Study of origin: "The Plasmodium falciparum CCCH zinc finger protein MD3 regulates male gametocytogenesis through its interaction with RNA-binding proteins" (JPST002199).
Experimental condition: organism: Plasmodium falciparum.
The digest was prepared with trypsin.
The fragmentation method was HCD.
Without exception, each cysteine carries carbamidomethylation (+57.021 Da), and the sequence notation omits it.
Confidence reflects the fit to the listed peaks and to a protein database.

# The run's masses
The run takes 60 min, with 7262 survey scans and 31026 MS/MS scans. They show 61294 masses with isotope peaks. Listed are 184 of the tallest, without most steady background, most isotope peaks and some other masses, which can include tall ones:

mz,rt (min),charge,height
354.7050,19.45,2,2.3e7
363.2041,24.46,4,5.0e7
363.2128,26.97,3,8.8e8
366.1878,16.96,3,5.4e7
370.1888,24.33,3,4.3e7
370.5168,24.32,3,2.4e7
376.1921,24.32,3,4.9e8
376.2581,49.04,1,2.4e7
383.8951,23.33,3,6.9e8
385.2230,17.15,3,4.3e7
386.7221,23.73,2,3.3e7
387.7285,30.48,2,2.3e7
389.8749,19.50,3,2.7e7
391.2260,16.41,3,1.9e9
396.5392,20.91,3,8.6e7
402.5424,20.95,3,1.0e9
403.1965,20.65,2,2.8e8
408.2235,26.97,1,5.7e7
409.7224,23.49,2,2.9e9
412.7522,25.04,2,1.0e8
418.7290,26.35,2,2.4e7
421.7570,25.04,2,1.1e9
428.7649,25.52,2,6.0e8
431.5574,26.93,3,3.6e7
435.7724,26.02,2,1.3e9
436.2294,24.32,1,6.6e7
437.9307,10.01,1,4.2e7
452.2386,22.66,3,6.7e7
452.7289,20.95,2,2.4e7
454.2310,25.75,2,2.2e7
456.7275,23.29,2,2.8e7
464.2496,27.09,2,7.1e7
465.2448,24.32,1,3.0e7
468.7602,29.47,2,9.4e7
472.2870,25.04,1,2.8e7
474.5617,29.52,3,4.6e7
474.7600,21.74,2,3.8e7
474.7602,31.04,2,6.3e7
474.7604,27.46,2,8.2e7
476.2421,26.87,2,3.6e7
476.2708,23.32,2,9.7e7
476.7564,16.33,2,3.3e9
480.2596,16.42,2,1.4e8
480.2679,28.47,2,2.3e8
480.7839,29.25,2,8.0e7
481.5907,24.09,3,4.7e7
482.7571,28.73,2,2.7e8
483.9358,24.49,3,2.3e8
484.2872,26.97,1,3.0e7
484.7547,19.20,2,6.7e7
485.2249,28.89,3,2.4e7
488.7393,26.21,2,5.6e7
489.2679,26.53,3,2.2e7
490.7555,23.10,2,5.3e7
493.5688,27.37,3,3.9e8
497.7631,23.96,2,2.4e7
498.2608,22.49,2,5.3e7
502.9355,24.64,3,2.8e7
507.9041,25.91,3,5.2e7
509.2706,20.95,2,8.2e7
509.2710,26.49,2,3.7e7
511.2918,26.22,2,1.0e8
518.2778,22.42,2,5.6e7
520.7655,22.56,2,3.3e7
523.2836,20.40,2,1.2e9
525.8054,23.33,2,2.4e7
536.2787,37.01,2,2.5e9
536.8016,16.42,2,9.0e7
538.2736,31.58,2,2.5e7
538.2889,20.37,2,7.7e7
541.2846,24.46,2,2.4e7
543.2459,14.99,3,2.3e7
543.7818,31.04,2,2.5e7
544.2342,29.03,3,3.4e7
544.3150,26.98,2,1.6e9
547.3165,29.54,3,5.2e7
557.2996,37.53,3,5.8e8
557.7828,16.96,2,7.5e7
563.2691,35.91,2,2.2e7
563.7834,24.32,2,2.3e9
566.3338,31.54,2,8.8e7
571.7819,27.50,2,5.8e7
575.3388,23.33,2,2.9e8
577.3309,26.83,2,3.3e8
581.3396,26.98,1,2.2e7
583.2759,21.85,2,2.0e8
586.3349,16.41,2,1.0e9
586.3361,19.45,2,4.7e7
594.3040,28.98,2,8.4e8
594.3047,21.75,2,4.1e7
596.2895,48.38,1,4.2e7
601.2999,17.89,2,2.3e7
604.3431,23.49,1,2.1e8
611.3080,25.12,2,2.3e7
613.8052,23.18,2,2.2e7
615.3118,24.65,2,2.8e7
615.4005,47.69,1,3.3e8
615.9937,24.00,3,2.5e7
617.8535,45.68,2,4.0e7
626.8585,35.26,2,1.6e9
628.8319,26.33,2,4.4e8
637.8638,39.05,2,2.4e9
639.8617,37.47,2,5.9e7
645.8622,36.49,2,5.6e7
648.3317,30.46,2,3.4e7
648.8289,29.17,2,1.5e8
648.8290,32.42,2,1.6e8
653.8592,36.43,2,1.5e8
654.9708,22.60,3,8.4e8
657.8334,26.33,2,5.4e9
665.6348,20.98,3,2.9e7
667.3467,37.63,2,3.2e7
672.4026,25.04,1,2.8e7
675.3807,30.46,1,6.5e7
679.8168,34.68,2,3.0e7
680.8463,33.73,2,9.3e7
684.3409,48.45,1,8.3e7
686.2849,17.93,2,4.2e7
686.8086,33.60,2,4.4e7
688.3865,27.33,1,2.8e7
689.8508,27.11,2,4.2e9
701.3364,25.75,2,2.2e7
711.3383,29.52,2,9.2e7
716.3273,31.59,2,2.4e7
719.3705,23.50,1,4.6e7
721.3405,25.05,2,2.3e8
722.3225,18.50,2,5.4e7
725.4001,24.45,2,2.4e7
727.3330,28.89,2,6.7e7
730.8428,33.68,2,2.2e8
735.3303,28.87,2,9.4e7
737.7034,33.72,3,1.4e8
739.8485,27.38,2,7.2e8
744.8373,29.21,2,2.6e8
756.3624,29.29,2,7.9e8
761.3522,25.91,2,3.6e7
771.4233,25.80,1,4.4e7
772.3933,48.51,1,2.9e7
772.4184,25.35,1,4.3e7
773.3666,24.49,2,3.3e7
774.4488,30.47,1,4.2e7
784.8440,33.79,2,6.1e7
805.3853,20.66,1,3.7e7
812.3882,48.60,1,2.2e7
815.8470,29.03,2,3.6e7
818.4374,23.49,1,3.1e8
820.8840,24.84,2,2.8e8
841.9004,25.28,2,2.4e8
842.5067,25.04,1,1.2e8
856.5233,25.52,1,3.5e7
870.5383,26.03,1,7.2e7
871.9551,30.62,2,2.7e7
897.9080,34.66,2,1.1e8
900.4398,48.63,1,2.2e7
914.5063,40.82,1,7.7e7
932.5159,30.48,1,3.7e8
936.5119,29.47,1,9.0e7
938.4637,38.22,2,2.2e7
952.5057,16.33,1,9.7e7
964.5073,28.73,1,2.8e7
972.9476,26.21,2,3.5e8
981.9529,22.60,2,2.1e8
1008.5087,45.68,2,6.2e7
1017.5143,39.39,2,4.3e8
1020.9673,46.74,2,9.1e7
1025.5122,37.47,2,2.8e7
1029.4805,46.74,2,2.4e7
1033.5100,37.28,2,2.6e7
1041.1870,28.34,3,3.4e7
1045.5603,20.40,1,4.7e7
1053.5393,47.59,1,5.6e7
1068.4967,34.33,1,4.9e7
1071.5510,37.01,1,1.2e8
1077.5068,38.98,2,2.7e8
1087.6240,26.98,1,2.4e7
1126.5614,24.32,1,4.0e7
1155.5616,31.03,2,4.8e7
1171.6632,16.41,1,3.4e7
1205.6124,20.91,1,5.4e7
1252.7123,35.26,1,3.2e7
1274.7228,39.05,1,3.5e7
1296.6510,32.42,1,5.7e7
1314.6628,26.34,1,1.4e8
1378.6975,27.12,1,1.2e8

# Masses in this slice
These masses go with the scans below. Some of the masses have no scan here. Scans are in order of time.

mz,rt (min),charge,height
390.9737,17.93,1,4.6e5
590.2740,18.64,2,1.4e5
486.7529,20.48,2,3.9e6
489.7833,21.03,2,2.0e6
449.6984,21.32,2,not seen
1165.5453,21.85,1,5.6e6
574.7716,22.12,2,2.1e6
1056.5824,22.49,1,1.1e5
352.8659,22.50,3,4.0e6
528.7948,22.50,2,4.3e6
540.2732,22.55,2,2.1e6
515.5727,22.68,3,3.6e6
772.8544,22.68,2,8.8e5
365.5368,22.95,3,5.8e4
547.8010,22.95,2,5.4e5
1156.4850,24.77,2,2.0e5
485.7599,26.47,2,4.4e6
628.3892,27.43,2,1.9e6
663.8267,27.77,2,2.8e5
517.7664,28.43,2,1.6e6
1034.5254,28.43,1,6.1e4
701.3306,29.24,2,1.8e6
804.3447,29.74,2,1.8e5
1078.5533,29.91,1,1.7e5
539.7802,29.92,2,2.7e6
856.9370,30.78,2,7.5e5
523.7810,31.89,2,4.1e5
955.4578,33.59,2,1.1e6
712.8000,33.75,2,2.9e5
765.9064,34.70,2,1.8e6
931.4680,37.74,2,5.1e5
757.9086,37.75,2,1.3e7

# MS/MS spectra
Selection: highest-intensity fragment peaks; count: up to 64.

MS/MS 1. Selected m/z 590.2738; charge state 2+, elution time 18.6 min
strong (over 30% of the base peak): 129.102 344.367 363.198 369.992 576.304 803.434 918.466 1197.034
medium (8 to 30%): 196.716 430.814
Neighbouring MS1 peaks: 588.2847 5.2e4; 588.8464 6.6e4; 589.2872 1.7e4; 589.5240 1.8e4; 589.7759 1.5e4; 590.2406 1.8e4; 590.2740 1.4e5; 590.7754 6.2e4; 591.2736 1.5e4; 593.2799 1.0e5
Call: TCDNLNVTSR (fairly high, 90%)
Labelled peaks: y3 = 363.198, y5 = 576.304, y7 = 803.434, y8 = 918.466

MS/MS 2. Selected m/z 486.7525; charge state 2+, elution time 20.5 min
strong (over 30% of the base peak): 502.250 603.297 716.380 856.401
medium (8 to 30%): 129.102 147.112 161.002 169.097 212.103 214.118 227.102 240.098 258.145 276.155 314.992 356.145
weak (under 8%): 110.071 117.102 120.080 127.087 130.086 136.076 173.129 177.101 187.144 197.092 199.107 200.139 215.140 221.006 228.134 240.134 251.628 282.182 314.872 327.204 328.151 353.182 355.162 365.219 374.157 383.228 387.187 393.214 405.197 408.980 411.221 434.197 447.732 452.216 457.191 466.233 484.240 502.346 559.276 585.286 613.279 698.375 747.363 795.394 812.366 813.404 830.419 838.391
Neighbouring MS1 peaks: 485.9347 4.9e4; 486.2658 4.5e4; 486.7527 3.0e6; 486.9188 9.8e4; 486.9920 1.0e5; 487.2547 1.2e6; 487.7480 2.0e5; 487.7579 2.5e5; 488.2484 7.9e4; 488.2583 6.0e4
Call: KQDVPEEK (medium, 75%)
Labelled peaks: y1 = 147.112, y2 = 276.155, y3 = 405.197, y4 = 502.250, y4^2 = 251.628, y1-H2O = 129.102, y1-NH3 = 130.086, y2-H2O = 258.145, y3-H2O = 387.187, y4-H2O = 484.240, b2-NH3 = 240.134, b3-NH3 = 355.162, internal PEE = 356.145

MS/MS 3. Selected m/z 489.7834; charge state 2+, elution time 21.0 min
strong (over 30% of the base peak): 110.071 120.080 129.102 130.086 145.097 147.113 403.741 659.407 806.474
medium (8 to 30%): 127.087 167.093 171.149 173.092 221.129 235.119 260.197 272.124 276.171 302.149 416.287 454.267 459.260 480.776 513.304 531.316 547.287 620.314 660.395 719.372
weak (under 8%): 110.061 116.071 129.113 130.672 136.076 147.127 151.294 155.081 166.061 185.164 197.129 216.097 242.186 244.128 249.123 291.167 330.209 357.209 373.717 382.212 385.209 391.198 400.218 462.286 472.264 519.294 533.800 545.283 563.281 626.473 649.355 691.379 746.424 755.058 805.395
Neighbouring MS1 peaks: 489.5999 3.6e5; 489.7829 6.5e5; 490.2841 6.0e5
Call: ATFKDGVLK (high, 99%)
Labelled peaks: y1 = 147.113, y2 = 260.197, y4 = 416.287, y5 = 531.316, y6 = 659.407, y6^2 = 330.209, y7 = 806.474, y7^2 = 403.741, y8^2 = 454.267, b2 = 173.092, b5 = 563.281, b7 = 719.372, y1-H2O = 129.102, y1-NH3 = 130.086, y2-H2O = 242.186, y5-H2O = 513.304, b2-H2O = 155.081, b3-H2O = 302.149, a2 = 145.097, a7 = 691.379, parent-H2O^2 = 480.776, internal TF-CO = 221.129, internal KD = 244.128, internal TF = 249.123, internal DGV = 272.124, internal FK = 276.171, internal DGVL = 385.209, internal FKD = 391.198, internal KDGV = 400.218, imm(F) = 120.080

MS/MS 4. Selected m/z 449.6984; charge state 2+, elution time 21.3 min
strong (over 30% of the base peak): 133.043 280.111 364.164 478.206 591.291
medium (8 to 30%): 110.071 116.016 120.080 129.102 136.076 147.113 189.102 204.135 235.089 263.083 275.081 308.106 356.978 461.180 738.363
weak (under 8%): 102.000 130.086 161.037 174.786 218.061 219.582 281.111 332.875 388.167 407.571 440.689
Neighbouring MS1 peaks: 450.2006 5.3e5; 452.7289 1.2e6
Call: CFLNCGK (high, 98%)
Labelled peaks: y1 = 147.113, y2 = 204.135, y3 = 364.164, y4 = 478.206, y5 = 591.291, y6 = 738.363, b2 = 308.106, y1-H2O = 129.102, y1-NH3 = 130.086, y4-NH3 = 461.180, a1 = 133.043, a2 = 280.111, parent-H2O^2 = 440.689, internal CG = 218.061, internal NC = 275.081, imm(F) = 120.080

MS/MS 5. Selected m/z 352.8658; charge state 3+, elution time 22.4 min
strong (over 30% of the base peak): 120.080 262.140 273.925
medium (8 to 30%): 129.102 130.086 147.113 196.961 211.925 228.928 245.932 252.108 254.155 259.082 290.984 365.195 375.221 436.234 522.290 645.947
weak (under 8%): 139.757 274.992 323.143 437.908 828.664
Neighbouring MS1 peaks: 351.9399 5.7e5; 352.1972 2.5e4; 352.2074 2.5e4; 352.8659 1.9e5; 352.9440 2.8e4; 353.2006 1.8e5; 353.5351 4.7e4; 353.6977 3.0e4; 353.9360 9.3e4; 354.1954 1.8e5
Call: LNHAVFIDK (high, 99%)
Labelled peaks: y1 = 147.113, y2 = 262.140, y3 = 375.221, y4 = 522.290, b3 = 365.195, b4 = 436.234, y1-H2O = 129.102, y1-NH3 = 130.086, imm(F) = 120.080

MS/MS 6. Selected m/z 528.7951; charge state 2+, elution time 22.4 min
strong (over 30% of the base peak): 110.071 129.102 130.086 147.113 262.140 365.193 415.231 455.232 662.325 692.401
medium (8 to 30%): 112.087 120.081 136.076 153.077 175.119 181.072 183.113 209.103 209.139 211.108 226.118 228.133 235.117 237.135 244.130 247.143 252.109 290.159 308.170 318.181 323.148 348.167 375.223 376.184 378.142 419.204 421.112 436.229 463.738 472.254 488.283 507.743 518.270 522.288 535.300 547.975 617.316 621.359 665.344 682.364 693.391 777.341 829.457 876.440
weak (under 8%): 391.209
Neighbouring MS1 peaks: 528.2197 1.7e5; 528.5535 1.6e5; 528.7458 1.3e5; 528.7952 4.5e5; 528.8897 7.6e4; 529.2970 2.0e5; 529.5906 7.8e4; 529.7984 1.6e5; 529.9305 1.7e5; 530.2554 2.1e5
The same neutral mass as scan 5, in a different charge state and at about the same time. The peaks in common include that scan's b3, b4, y1, y2, y3 and y4.
Call: LNHAVFIDK (high, 99%)
Labelled peaks: y1 = 147.113, y2 = 262.140, y3 = 375.223, y4 = 522.288, y5 = 621.359, y6 = 692.401, y7 = 829.457, y7^2 = 415.231, y8^2 = 472.254, b2 = 228.133, b3 = 365.193, b4 = 436.229, b5 = 535.300, b6 = 682.364, y1-H2O = 129.102, y1-NH3 = 130.086, y2-H2O = 244.130, y8-NH3^2 = 463.738, b2-NH3 = 211.108, b3-NH3 = 348.167, b4-NH3 = 419.204, b5-NH3 = 518.270, b6-NH3 = 665.344, internal HA = 209.103, internal VF = 247.143, internal NH = 252.109, internal HAV = 308.170, internal AVF = 318.181, internal NHA = 323.148, internal FID = 376.184, imm(H) = 110.071, imm(F) = 120.081

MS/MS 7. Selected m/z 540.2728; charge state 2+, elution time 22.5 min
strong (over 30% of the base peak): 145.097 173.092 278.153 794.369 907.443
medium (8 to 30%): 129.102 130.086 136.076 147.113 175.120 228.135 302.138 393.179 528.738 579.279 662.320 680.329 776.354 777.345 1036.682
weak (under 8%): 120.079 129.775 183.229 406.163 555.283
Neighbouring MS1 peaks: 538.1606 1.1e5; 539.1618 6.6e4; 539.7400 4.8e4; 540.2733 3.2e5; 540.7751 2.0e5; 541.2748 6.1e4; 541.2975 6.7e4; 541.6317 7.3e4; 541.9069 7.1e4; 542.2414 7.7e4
Call: TALNTSVDMK (high, 99%)
Labelled peaks: y1 = 147.113, y2 = 278.153, y3 = 393.179, y5 = 579.279, y6 = 680.329, y7 = 794.369, b2 = 173.092, y1-H2O = 129.102, y1-NH3 = 130.086, y6-H2O = 662.320, y7-H2O = 776.354, y7-NH3 = 777.345, a2 = 145.097, internal LN = 228.135

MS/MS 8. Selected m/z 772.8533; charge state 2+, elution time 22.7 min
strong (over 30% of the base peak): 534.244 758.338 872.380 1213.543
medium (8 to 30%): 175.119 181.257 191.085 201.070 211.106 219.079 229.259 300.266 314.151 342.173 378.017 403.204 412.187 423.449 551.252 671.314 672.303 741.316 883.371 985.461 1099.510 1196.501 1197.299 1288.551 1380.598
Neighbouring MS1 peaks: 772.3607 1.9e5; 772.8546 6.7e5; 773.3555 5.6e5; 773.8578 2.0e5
Call: MSLNNINSHMNNR (high, 99%)
Labelled peaks: y1 = 175.119, y3 = 403.204, y4 = 534.244, y5 = 671.314, y6 = 758.338, y7 = 872.380, y8 = 985.461, y9 = 1099.510, y10 = 1213.543, b2 = 219.079, y6-NH3 = 741.316, y10-NH3 = 1196.501, b2-H2O = 201.070, b3-H2O = 314.151, a2 = 191.085

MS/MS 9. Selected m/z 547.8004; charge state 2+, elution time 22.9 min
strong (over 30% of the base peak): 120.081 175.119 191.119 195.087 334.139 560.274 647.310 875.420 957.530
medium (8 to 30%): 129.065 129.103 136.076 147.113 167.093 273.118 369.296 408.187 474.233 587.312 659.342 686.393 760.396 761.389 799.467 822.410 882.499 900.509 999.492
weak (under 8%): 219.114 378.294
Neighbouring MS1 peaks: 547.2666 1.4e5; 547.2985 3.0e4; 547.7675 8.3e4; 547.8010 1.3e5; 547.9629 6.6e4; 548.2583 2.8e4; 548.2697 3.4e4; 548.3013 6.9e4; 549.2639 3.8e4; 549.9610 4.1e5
Call: HGTLVLPSDR (high, 99%)
Labelled peaks: y1 = 175.119, y4 = 474.233, y5 = 587.312, y6 = 686.393, y7 = 799.467, y8 = 900.509, y9 = 957.530, b2 = 195.087, y2-NH3 = 273.118, y8-H2O = 882.499, a2 = 167.093
Likely also present: FADLSEAANR (2+, m/z 547.27): b2 = 219.114, b3 = 334.139, y5 = 560.274, y6 = 647.310, y7 = 760.396, y8 = 875.420

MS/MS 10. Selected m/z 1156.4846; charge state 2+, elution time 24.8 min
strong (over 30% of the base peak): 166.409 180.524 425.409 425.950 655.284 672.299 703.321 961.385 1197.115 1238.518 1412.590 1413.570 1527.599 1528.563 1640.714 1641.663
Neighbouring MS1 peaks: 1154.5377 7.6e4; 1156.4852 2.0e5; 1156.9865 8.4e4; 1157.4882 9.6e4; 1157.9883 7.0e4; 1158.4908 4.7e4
Call: NDTNNILDSSYNEEGNENNR (fairly high, 90%)
Labelled peaks: y6 = 703.321, y8 = 961.385, y10 = 1238.518, y12 = 1412.590, y13 = 1527.599, y14 = 1640.714, b6 = 672.299, b6-NH3 = 655.284

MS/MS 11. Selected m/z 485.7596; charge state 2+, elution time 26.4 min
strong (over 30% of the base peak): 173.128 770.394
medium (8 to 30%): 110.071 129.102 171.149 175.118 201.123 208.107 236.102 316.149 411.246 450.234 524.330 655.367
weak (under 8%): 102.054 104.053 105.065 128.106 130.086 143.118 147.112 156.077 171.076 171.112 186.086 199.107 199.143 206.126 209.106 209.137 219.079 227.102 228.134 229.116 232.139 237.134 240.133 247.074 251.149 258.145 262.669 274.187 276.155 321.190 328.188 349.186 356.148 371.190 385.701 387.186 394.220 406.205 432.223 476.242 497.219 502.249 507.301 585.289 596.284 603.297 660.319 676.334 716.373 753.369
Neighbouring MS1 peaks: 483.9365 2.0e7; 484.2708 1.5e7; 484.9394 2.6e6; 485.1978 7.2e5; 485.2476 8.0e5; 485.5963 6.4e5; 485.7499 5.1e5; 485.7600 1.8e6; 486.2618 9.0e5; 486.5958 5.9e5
Call: SIDMLHVR (high, 99%)
Labelled peaks: y1 = 175.118, y2 = 274.187, y3 = 411.246, y4 = 524.330, y4^2 = 262.669, y5 = 655.367, y5^2 = 328.188, y6 = 770.394, y6^2 = 385.701, b2 = 201.123, b3 = 316.149, y3-NH3 = 394.220, y4-NH3 = 507.301, y6-NH3 = 753.369, a2 = 173.128, internal HV-CO = 209.137, internal DM-CO = 219.079, internal ID = 229.116, internal HV = 237.134, internal DM = 247.074, internal LH = 251.149, internal DMLH = 497.219, imm(M) = 104.053, imm(H) = 110.071

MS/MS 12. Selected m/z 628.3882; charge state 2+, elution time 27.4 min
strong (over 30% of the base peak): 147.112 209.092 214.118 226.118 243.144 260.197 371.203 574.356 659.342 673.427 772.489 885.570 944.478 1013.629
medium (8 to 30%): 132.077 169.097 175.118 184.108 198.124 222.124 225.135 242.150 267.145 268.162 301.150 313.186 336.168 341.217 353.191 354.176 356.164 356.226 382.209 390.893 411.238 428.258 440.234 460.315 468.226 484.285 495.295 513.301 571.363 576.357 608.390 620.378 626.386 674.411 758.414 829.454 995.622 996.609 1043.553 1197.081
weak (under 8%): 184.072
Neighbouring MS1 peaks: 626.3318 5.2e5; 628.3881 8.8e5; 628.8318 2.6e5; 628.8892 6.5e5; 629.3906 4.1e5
Call: NKQIVVNSILK (high, 99%)
Labelled peaks: y1 = 147.112, y2 = 260.197, y4 = 460.315, y5 = 574.356, y6 = 673.427, y7 = 772.489, y8 = 885.570, y9 = 1013.629, y10^2 = 571.363, b2 = 243.144, b3 = 371.203, b4 = 484.285, y9-H2O = 995.622, y9-NH3 = 996.609, b2-H2O = 225.135, b2-NH3 = 226.118, b3-H2O = 353.191, b3-NH3 = 354.176, internal VN = 214.118, internal QI = 242.150, internal VNS = 301.150, internal VVN = 313.186, internal QIV = 341.217

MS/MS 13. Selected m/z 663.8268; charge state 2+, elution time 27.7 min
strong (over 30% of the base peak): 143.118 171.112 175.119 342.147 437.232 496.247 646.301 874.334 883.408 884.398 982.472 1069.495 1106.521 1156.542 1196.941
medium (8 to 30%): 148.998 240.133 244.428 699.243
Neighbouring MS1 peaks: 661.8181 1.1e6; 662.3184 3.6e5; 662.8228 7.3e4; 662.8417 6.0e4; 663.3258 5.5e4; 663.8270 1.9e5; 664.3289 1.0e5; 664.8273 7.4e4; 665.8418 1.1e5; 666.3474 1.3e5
Call: GISSVCNIASYR (high, 99%)
Labelled peaks: y1 = 175.119, y4 = 496.247, y7 = 883.408, y8 = 982.472, y9 = 1069.495, y10 = 1156.542, b2 = 171.112, b3-H2O = 240.133, a2 = 143.118

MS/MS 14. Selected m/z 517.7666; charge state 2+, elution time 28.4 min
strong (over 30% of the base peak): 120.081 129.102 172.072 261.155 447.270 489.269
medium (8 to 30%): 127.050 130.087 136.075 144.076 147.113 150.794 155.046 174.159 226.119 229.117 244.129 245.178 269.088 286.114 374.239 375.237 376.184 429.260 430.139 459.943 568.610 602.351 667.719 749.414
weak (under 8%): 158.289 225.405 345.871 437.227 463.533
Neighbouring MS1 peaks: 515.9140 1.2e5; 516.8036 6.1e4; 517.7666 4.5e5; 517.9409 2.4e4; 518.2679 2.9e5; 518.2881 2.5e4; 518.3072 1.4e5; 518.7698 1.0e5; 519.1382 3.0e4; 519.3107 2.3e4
Call: NGNFLDINK (high, 99%)
Labelled peaks: y1 = 147.113, y2 = 261.155, y3 = 374.239, y4 = 489.269, y5 = 602.351, y6 = 749.414, b2 = 172.072, b3 = 286.114, y1-H2O = 129.102, y1-NH3 = 130.087, y2-NH3 = 244.129, b2-NH3 = 155.046, b3-NH3 = 269.088, a2 = 144.076, internal LD = 229.117, internal FLD = 376.184, imm(F) = 120.081

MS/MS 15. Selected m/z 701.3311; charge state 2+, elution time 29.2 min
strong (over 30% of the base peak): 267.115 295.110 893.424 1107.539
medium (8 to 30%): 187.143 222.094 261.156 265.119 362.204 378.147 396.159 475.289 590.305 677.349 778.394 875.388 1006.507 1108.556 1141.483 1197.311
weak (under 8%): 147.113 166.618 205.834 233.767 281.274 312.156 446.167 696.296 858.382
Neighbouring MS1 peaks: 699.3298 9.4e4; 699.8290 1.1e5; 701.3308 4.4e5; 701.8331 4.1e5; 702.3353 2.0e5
Call: MYTIDTSDLTNK (high, 99%)
Labelled peaks: y1 = 147.113, y2 = 261.156, y3 = 362.204, y4 = 475.289, y6 = 677.349, y7 = 778.394, y8 = 893.424, y9 = 1006.507, b2 = 295.110, b3 = 396.159, b3-H2O = 378.147, a2 = 267.115, internal YT = 265.119

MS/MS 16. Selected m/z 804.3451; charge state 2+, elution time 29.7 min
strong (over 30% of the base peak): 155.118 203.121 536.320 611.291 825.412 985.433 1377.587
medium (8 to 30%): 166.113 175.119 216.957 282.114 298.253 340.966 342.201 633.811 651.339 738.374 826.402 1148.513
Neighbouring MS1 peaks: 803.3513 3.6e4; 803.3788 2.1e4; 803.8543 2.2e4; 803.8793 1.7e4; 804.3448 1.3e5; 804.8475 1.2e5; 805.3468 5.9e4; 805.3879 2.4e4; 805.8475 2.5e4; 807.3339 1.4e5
Call: VMDNYCSSDFTIR (high, 99%)
Labelled peaks: y1 = 175.119, y4 = 536.320, y5 = 651.339, y6 = 738.374, y7 = 825.412, y8 = 985.433, y9 = 1148.513, y11 = 1377.587, a2 = 203.121

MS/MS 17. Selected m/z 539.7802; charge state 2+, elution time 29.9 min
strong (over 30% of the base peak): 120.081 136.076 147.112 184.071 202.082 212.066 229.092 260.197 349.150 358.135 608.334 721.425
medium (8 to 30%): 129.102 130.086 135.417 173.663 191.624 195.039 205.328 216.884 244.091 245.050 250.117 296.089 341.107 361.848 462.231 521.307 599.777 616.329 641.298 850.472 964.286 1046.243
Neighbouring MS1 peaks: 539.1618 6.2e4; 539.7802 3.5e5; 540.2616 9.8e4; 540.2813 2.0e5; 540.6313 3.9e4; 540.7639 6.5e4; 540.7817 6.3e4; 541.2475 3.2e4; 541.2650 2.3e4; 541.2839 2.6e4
Call: NNEISNFIK (high, 99%)
Labelled peaks: y1 = 147.112, y2 = 260.197, y4 = 521.307, y5 = 608.334, y6 = 721.425, y7 = 850.472, b2 = 229.092, b3 = 358.135, y1-H2O = 129.102, y1-NH3 = 130.086, b2-NH3 = 212.066, b3-NH3 = 341.107, internal SN-H2O = 184.071, internal SN = 202.082, internal NE = 244.091, internal SNF = 349.150, internal ISNF = 462.231, imm(F) = 120.081

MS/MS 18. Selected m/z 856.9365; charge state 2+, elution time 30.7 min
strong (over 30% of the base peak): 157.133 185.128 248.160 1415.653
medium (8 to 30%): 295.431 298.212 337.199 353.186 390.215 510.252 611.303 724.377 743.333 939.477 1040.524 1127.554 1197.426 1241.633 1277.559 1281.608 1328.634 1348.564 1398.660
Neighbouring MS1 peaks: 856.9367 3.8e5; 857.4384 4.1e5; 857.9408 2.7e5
Call: AIISSNSTTNLTFDTK (high, 99%)
Labelled peaks: y2 = 248.160, y4 = 510.252, y5 = 611.303, y8 = 939.477, y9 = 1040.524, y10 = 1127.554, y12 = 1328.634, y13 = 1415.653, b2 = 185.128, b3 = 298.212, a2 = 157.133

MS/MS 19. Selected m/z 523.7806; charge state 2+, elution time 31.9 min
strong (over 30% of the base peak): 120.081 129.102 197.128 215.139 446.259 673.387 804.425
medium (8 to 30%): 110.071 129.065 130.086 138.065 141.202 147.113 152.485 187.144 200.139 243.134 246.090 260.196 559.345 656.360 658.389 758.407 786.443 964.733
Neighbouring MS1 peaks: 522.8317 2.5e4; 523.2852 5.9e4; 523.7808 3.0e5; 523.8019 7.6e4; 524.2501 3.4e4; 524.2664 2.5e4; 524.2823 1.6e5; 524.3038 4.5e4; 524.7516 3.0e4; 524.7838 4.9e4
Call: EIMNIGELK (high, 99%)
Labelled peaks: y1 = 147.113, y2 = 260.196, y4 = 446.259, y5 = 559.345, y6 = 673.387, y7 = 804.425, b2 = 243.134, y1-H2O = 129.102, y1-NH3 = 130.086, y6-NH3 = 656.360, a2 = 215.139, internal MN = 246.090

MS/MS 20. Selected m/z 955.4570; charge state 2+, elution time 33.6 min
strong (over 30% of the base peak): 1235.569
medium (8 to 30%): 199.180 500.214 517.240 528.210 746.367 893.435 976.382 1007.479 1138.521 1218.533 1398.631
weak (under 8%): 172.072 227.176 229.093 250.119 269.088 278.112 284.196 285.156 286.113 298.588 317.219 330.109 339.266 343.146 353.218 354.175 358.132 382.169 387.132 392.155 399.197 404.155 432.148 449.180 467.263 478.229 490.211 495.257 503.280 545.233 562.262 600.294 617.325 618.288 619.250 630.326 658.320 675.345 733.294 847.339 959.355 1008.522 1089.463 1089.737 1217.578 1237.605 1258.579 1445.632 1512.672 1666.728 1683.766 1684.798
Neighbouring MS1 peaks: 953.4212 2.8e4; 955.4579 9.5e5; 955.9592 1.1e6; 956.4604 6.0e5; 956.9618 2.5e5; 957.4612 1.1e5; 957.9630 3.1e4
Call: LIGNNYPMNFENNEIK (high, 99%)
Labelled peaks: y4 = 503.280, y5 = 617.325, y6 = 746.367, y7 = 893.435, y8 = 1007.479, y9 = 1138.521, y10 = 1235.569, y10^2 = 618.288, y11 = 1398.631, y12 = 1512.672, b2 = 227.176, b3 = 284.196, b6 = 675.345, y5-NH3 = 600.294, y10-NH3 = 1218.533, y14-NH3 = 1666.728, b5-NH3 = 495.257, b6-NH3 = 658.320, a2 = 199.180, internal GN = 172.072, internal NN = 229.093, internal NY-CO = 250.119, internal NY = 278.112, internal IGN = 285.156, internal GNN = 286.113, internal PMN = 343.146, internal ENN = 358.132, internal NNY = 392.155, internal IGNN = 399.197, internal GNNY = 449.180, internal PMNF = 490.211, internal PMNFE = 619.250, internal PMNFEN = 733.294

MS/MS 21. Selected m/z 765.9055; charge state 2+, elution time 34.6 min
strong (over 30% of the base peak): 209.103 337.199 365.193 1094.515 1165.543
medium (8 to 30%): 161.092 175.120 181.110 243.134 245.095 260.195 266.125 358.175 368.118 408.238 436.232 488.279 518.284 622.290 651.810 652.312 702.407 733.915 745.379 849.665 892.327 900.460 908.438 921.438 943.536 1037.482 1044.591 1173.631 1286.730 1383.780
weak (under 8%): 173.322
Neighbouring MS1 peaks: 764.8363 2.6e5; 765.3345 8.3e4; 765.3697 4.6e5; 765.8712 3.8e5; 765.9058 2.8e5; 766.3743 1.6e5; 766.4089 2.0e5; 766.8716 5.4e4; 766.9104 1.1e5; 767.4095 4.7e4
Call: M[+15.9949]PLETQLAIEEIK (medium, 70%); or M[+15.9949]PLETQLALEEIK (very low, 30%)
The sequence fits with Ile and with Leu.
Labelled peaks (first sequence): y2 = 260.195, y4 = 518.284, y6 = 702.407, y8 = 943.536, y9 = 1044.591, y10 = 1173.631, y11 = 1286.730, y12 = 1383.780, b2 = 245.095, b3 = 358.175, b8 = 900.460

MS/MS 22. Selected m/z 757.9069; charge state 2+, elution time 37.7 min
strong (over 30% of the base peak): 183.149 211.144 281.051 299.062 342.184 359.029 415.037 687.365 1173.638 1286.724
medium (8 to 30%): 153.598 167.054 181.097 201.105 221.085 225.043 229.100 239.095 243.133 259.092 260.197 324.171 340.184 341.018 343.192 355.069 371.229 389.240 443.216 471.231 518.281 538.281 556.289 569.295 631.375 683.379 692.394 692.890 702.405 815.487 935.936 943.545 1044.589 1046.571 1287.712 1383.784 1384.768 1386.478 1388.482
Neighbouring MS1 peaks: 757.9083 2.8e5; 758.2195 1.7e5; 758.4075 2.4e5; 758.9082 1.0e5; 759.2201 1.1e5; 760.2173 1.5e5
Call: MPLETQLAIEEIK (medium, 70%); or MPLETQLALEEIK (very low, 30%)
The sequence fits with Ile and with Leu.
Labelled peaks (first sequence): y2 = 260.197, y3 = 389.240, y4 = 518.281, y5 = 631.375, y6 = 702.405, y7 = 815.487, y8 = 943.545, y9 = 1044.589, y10 = 1173.638, y11 = 1286.724, y12 = 1383.784, y12^2 = 692.394, b2 = 229.100, b3 = 342.184, b4 = 471.231, y3-H2O = 371.229, y6-NH3^2 = 343.192, y12-H2O^2 = 683.379, b3-H2O = 324.171, a2 = 201.105, internal AIEE = 443.216, internal PLETQ = 569.295, y12^2 isotope = 692.890

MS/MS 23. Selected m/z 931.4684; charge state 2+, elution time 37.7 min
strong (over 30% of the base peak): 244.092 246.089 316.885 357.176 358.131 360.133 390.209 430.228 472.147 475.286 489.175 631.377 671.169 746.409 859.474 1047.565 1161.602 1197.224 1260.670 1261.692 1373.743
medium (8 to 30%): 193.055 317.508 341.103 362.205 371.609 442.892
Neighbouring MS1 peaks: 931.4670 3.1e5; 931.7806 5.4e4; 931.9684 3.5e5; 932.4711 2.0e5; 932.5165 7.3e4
Call: MNNEIVNSTIDGVLNTK (high, 99%)
Labelled peaks: y3 = 362.205, y4 = 475.286, y6 = 631.377, y7 = 746.409, y8 = 859.474, y10 = 1047.565, y11 = 1161.602, y12 = 1260.670, y13 = 1373.743, b2 = 246.089, b3 = 360.133, b4 = 489.175, b4-NH3 = 472.147, internal NE = 244.092, internal NEI = 357.176

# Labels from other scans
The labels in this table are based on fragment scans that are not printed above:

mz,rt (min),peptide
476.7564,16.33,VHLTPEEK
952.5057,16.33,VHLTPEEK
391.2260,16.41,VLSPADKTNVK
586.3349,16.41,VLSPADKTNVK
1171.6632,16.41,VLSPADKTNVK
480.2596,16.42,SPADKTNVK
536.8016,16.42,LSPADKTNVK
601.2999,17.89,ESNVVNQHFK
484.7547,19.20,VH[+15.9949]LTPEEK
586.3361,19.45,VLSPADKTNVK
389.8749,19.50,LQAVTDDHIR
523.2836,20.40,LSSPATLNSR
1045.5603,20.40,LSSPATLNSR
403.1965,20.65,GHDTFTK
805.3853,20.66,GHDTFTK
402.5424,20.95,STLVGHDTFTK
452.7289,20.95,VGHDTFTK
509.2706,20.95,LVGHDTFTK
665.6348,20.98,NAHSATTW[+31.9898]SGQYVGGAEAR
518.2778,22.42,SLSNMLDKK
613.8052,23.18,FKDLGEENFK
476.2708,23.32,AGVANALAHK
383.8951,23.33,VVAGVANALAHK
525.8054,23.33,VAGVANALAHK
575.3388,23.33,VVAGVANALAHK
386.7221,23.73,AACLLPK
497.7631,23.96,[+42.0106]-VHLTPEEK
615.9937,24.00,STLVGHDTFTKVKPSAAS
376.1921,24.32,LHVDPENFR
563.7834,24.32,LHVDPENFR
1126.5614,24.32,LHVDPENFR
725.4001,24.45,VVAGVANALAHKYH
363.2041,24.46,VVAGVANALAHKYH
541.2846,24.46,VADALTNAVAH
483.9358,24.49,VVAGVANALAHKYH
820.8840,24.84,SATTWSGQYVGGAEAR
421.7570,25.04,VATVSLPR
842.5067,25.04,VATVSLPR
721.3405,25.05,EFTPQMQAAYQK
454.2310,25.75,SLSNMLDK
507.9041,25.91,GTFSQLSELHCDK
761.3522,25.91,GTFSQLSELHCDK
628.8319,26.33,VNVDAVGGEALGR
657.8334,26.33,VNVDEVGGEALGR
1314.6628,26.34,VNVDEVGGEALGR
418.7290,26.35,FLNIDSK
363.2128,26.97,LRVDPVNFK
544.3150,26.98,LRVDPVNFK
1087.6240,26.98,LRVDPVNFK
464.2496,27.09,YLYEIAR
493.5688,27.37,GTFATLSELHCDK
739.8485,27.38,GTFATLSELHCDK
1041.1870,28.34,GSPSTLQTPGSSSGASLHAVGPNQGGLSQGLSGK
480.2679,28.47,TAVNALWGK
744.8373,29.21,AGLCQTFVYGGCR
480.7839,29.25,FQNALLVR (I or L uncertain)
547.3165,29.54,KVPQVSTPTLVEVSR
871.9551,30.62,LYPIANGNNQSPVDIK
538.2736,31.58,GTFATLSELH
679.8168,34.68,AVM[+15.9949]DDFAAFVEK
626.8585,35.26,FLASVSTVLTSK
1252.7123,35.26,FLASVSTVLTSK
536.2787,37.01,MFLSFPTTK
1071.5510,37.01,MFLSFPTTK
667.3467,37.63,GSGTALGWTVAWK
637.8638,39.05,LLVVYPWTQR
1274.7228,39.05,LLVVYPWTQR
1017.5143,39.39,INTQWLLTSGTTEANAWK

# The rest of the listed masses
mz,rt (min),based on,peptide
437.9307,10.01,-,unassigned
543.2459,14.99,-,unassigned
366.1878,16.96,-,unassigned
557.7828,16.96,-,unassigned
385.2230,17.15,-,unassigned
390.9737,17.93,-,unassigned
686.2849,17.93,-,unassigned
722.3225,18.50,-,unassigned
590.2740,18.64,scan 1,TCDNLNVTSR
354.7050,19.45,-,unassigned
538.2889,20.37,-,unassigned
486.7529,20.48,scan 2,KQDVPEEK (uncertain)
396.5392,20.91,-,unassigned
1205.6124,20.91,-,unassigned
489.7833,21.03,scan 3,ATFKDGVLK
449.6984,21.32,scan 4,CFLNCGK
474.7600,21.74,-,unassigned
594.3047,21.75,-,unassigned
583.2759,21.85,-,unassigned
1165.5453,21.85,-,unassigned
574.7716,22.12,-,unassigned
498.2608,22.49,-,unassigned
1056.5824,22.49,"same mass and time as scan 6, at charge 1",LNHAVFIDK
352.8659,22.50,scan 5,LNHAVFIDK
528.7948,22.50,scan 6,LNHAVFIDK
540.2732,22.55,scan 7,TALNTSVDMK
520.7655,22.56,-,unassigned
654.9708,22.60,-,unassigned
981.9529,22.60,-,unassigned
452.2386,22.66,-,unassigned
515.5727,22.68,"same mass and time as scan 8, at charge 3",MSLNNINSHMNNR
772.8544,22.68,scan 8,MSLNNINSHMNNR
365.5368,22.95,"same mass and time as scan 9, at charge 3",HGTLVLPSDR
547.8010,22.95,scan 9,HGTLVLPSDR
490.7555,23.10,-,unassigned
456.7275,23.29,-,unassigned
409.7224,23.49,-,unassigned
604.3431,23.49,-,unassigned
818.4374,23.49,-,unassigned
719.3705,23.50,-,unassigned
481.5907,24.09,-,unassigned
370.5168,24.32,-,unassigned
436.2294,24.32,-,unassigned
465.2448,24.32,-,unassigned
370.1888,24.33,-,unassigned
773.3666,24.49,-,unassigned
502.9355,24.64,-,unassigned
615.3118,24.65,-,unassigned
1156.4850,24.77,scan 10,NDTNNILDSSYNEEGNENNR
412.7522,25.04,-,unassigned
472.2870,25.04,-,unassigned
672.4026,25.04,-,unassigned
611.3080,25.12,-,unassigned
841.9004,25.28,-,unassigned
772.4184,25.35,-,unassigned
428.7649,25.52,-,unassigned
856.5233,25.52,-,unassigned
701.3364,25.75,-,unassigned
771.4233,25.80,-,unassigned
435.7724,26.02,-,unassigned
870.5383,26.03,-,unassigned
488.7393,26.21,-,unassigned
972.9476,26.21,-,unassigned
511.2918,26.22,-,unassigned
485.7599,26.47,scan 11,SIDMLHVR
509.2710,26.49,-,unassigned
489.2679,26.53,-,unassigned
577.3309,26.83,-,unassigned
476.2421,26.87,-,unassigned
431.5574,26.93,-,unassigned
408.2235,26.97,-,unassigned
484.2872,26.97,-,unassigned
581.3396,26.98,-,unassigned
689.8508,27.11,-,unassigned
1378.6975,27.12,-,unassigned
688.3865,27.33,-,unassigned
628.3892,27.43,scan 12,NKQIVVNSILK
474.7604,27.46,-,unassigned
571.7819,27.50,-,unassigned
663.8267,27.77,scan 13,GISSVCNIASYR
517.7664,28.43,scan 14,NGNFLDINK
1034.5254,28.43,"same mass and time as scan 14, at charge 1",NGNFLDINK
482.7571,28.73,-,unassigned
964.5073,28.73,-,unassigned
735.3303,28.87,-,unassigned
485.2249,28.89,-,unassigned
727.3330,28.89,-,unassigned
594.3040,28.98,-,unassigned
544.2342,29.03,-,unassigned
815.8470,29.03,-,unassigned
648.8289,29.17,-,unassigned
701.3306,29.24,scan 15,MYTIDTSDLTNK
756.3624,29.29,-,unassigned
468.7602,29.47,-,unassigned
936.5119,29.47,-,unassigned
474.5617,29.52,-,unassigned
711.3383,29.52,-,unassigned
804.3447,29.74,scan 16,VMDNYCSSDFTIR
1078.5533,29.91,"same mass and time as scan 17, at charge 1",NNEISNFIK
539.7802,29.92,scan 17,NNEISNFIK
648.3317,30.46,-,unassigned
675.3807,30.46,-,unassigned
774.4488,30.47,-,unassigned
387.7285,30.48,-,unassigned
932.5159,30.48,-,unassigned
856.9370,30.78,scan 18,AIISSNSTTNLTFDTK
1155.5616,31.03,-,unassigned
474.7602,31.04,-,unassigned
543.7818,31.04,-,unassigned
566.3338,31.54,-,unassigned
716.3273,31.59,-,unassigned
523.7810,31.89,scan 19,EIMNIGELK
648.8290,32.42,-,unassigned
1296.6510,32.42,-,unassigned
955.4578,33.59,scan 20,LIGNNYPMNFENNEIK
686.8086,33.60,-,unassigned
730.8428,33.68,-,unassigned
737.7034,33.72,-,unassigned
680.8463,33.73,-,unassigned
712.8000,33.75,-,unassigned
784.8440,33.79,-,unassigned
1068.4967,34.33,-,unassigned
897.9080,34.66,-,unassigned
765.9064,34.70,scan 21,M[+15.9949]PLETQLAIEEIK (I or L uncertain)
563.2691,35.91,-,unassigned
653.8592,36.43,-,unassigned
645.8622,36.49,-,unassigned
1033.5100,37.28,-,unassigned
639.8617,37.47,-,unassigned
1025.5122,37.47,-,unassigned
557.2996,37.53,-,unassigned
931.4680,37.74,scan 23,MNNEIVNSTIDGVLNTK
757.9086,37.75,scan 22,MPLETQLAIEEIK (I or L uncertain)
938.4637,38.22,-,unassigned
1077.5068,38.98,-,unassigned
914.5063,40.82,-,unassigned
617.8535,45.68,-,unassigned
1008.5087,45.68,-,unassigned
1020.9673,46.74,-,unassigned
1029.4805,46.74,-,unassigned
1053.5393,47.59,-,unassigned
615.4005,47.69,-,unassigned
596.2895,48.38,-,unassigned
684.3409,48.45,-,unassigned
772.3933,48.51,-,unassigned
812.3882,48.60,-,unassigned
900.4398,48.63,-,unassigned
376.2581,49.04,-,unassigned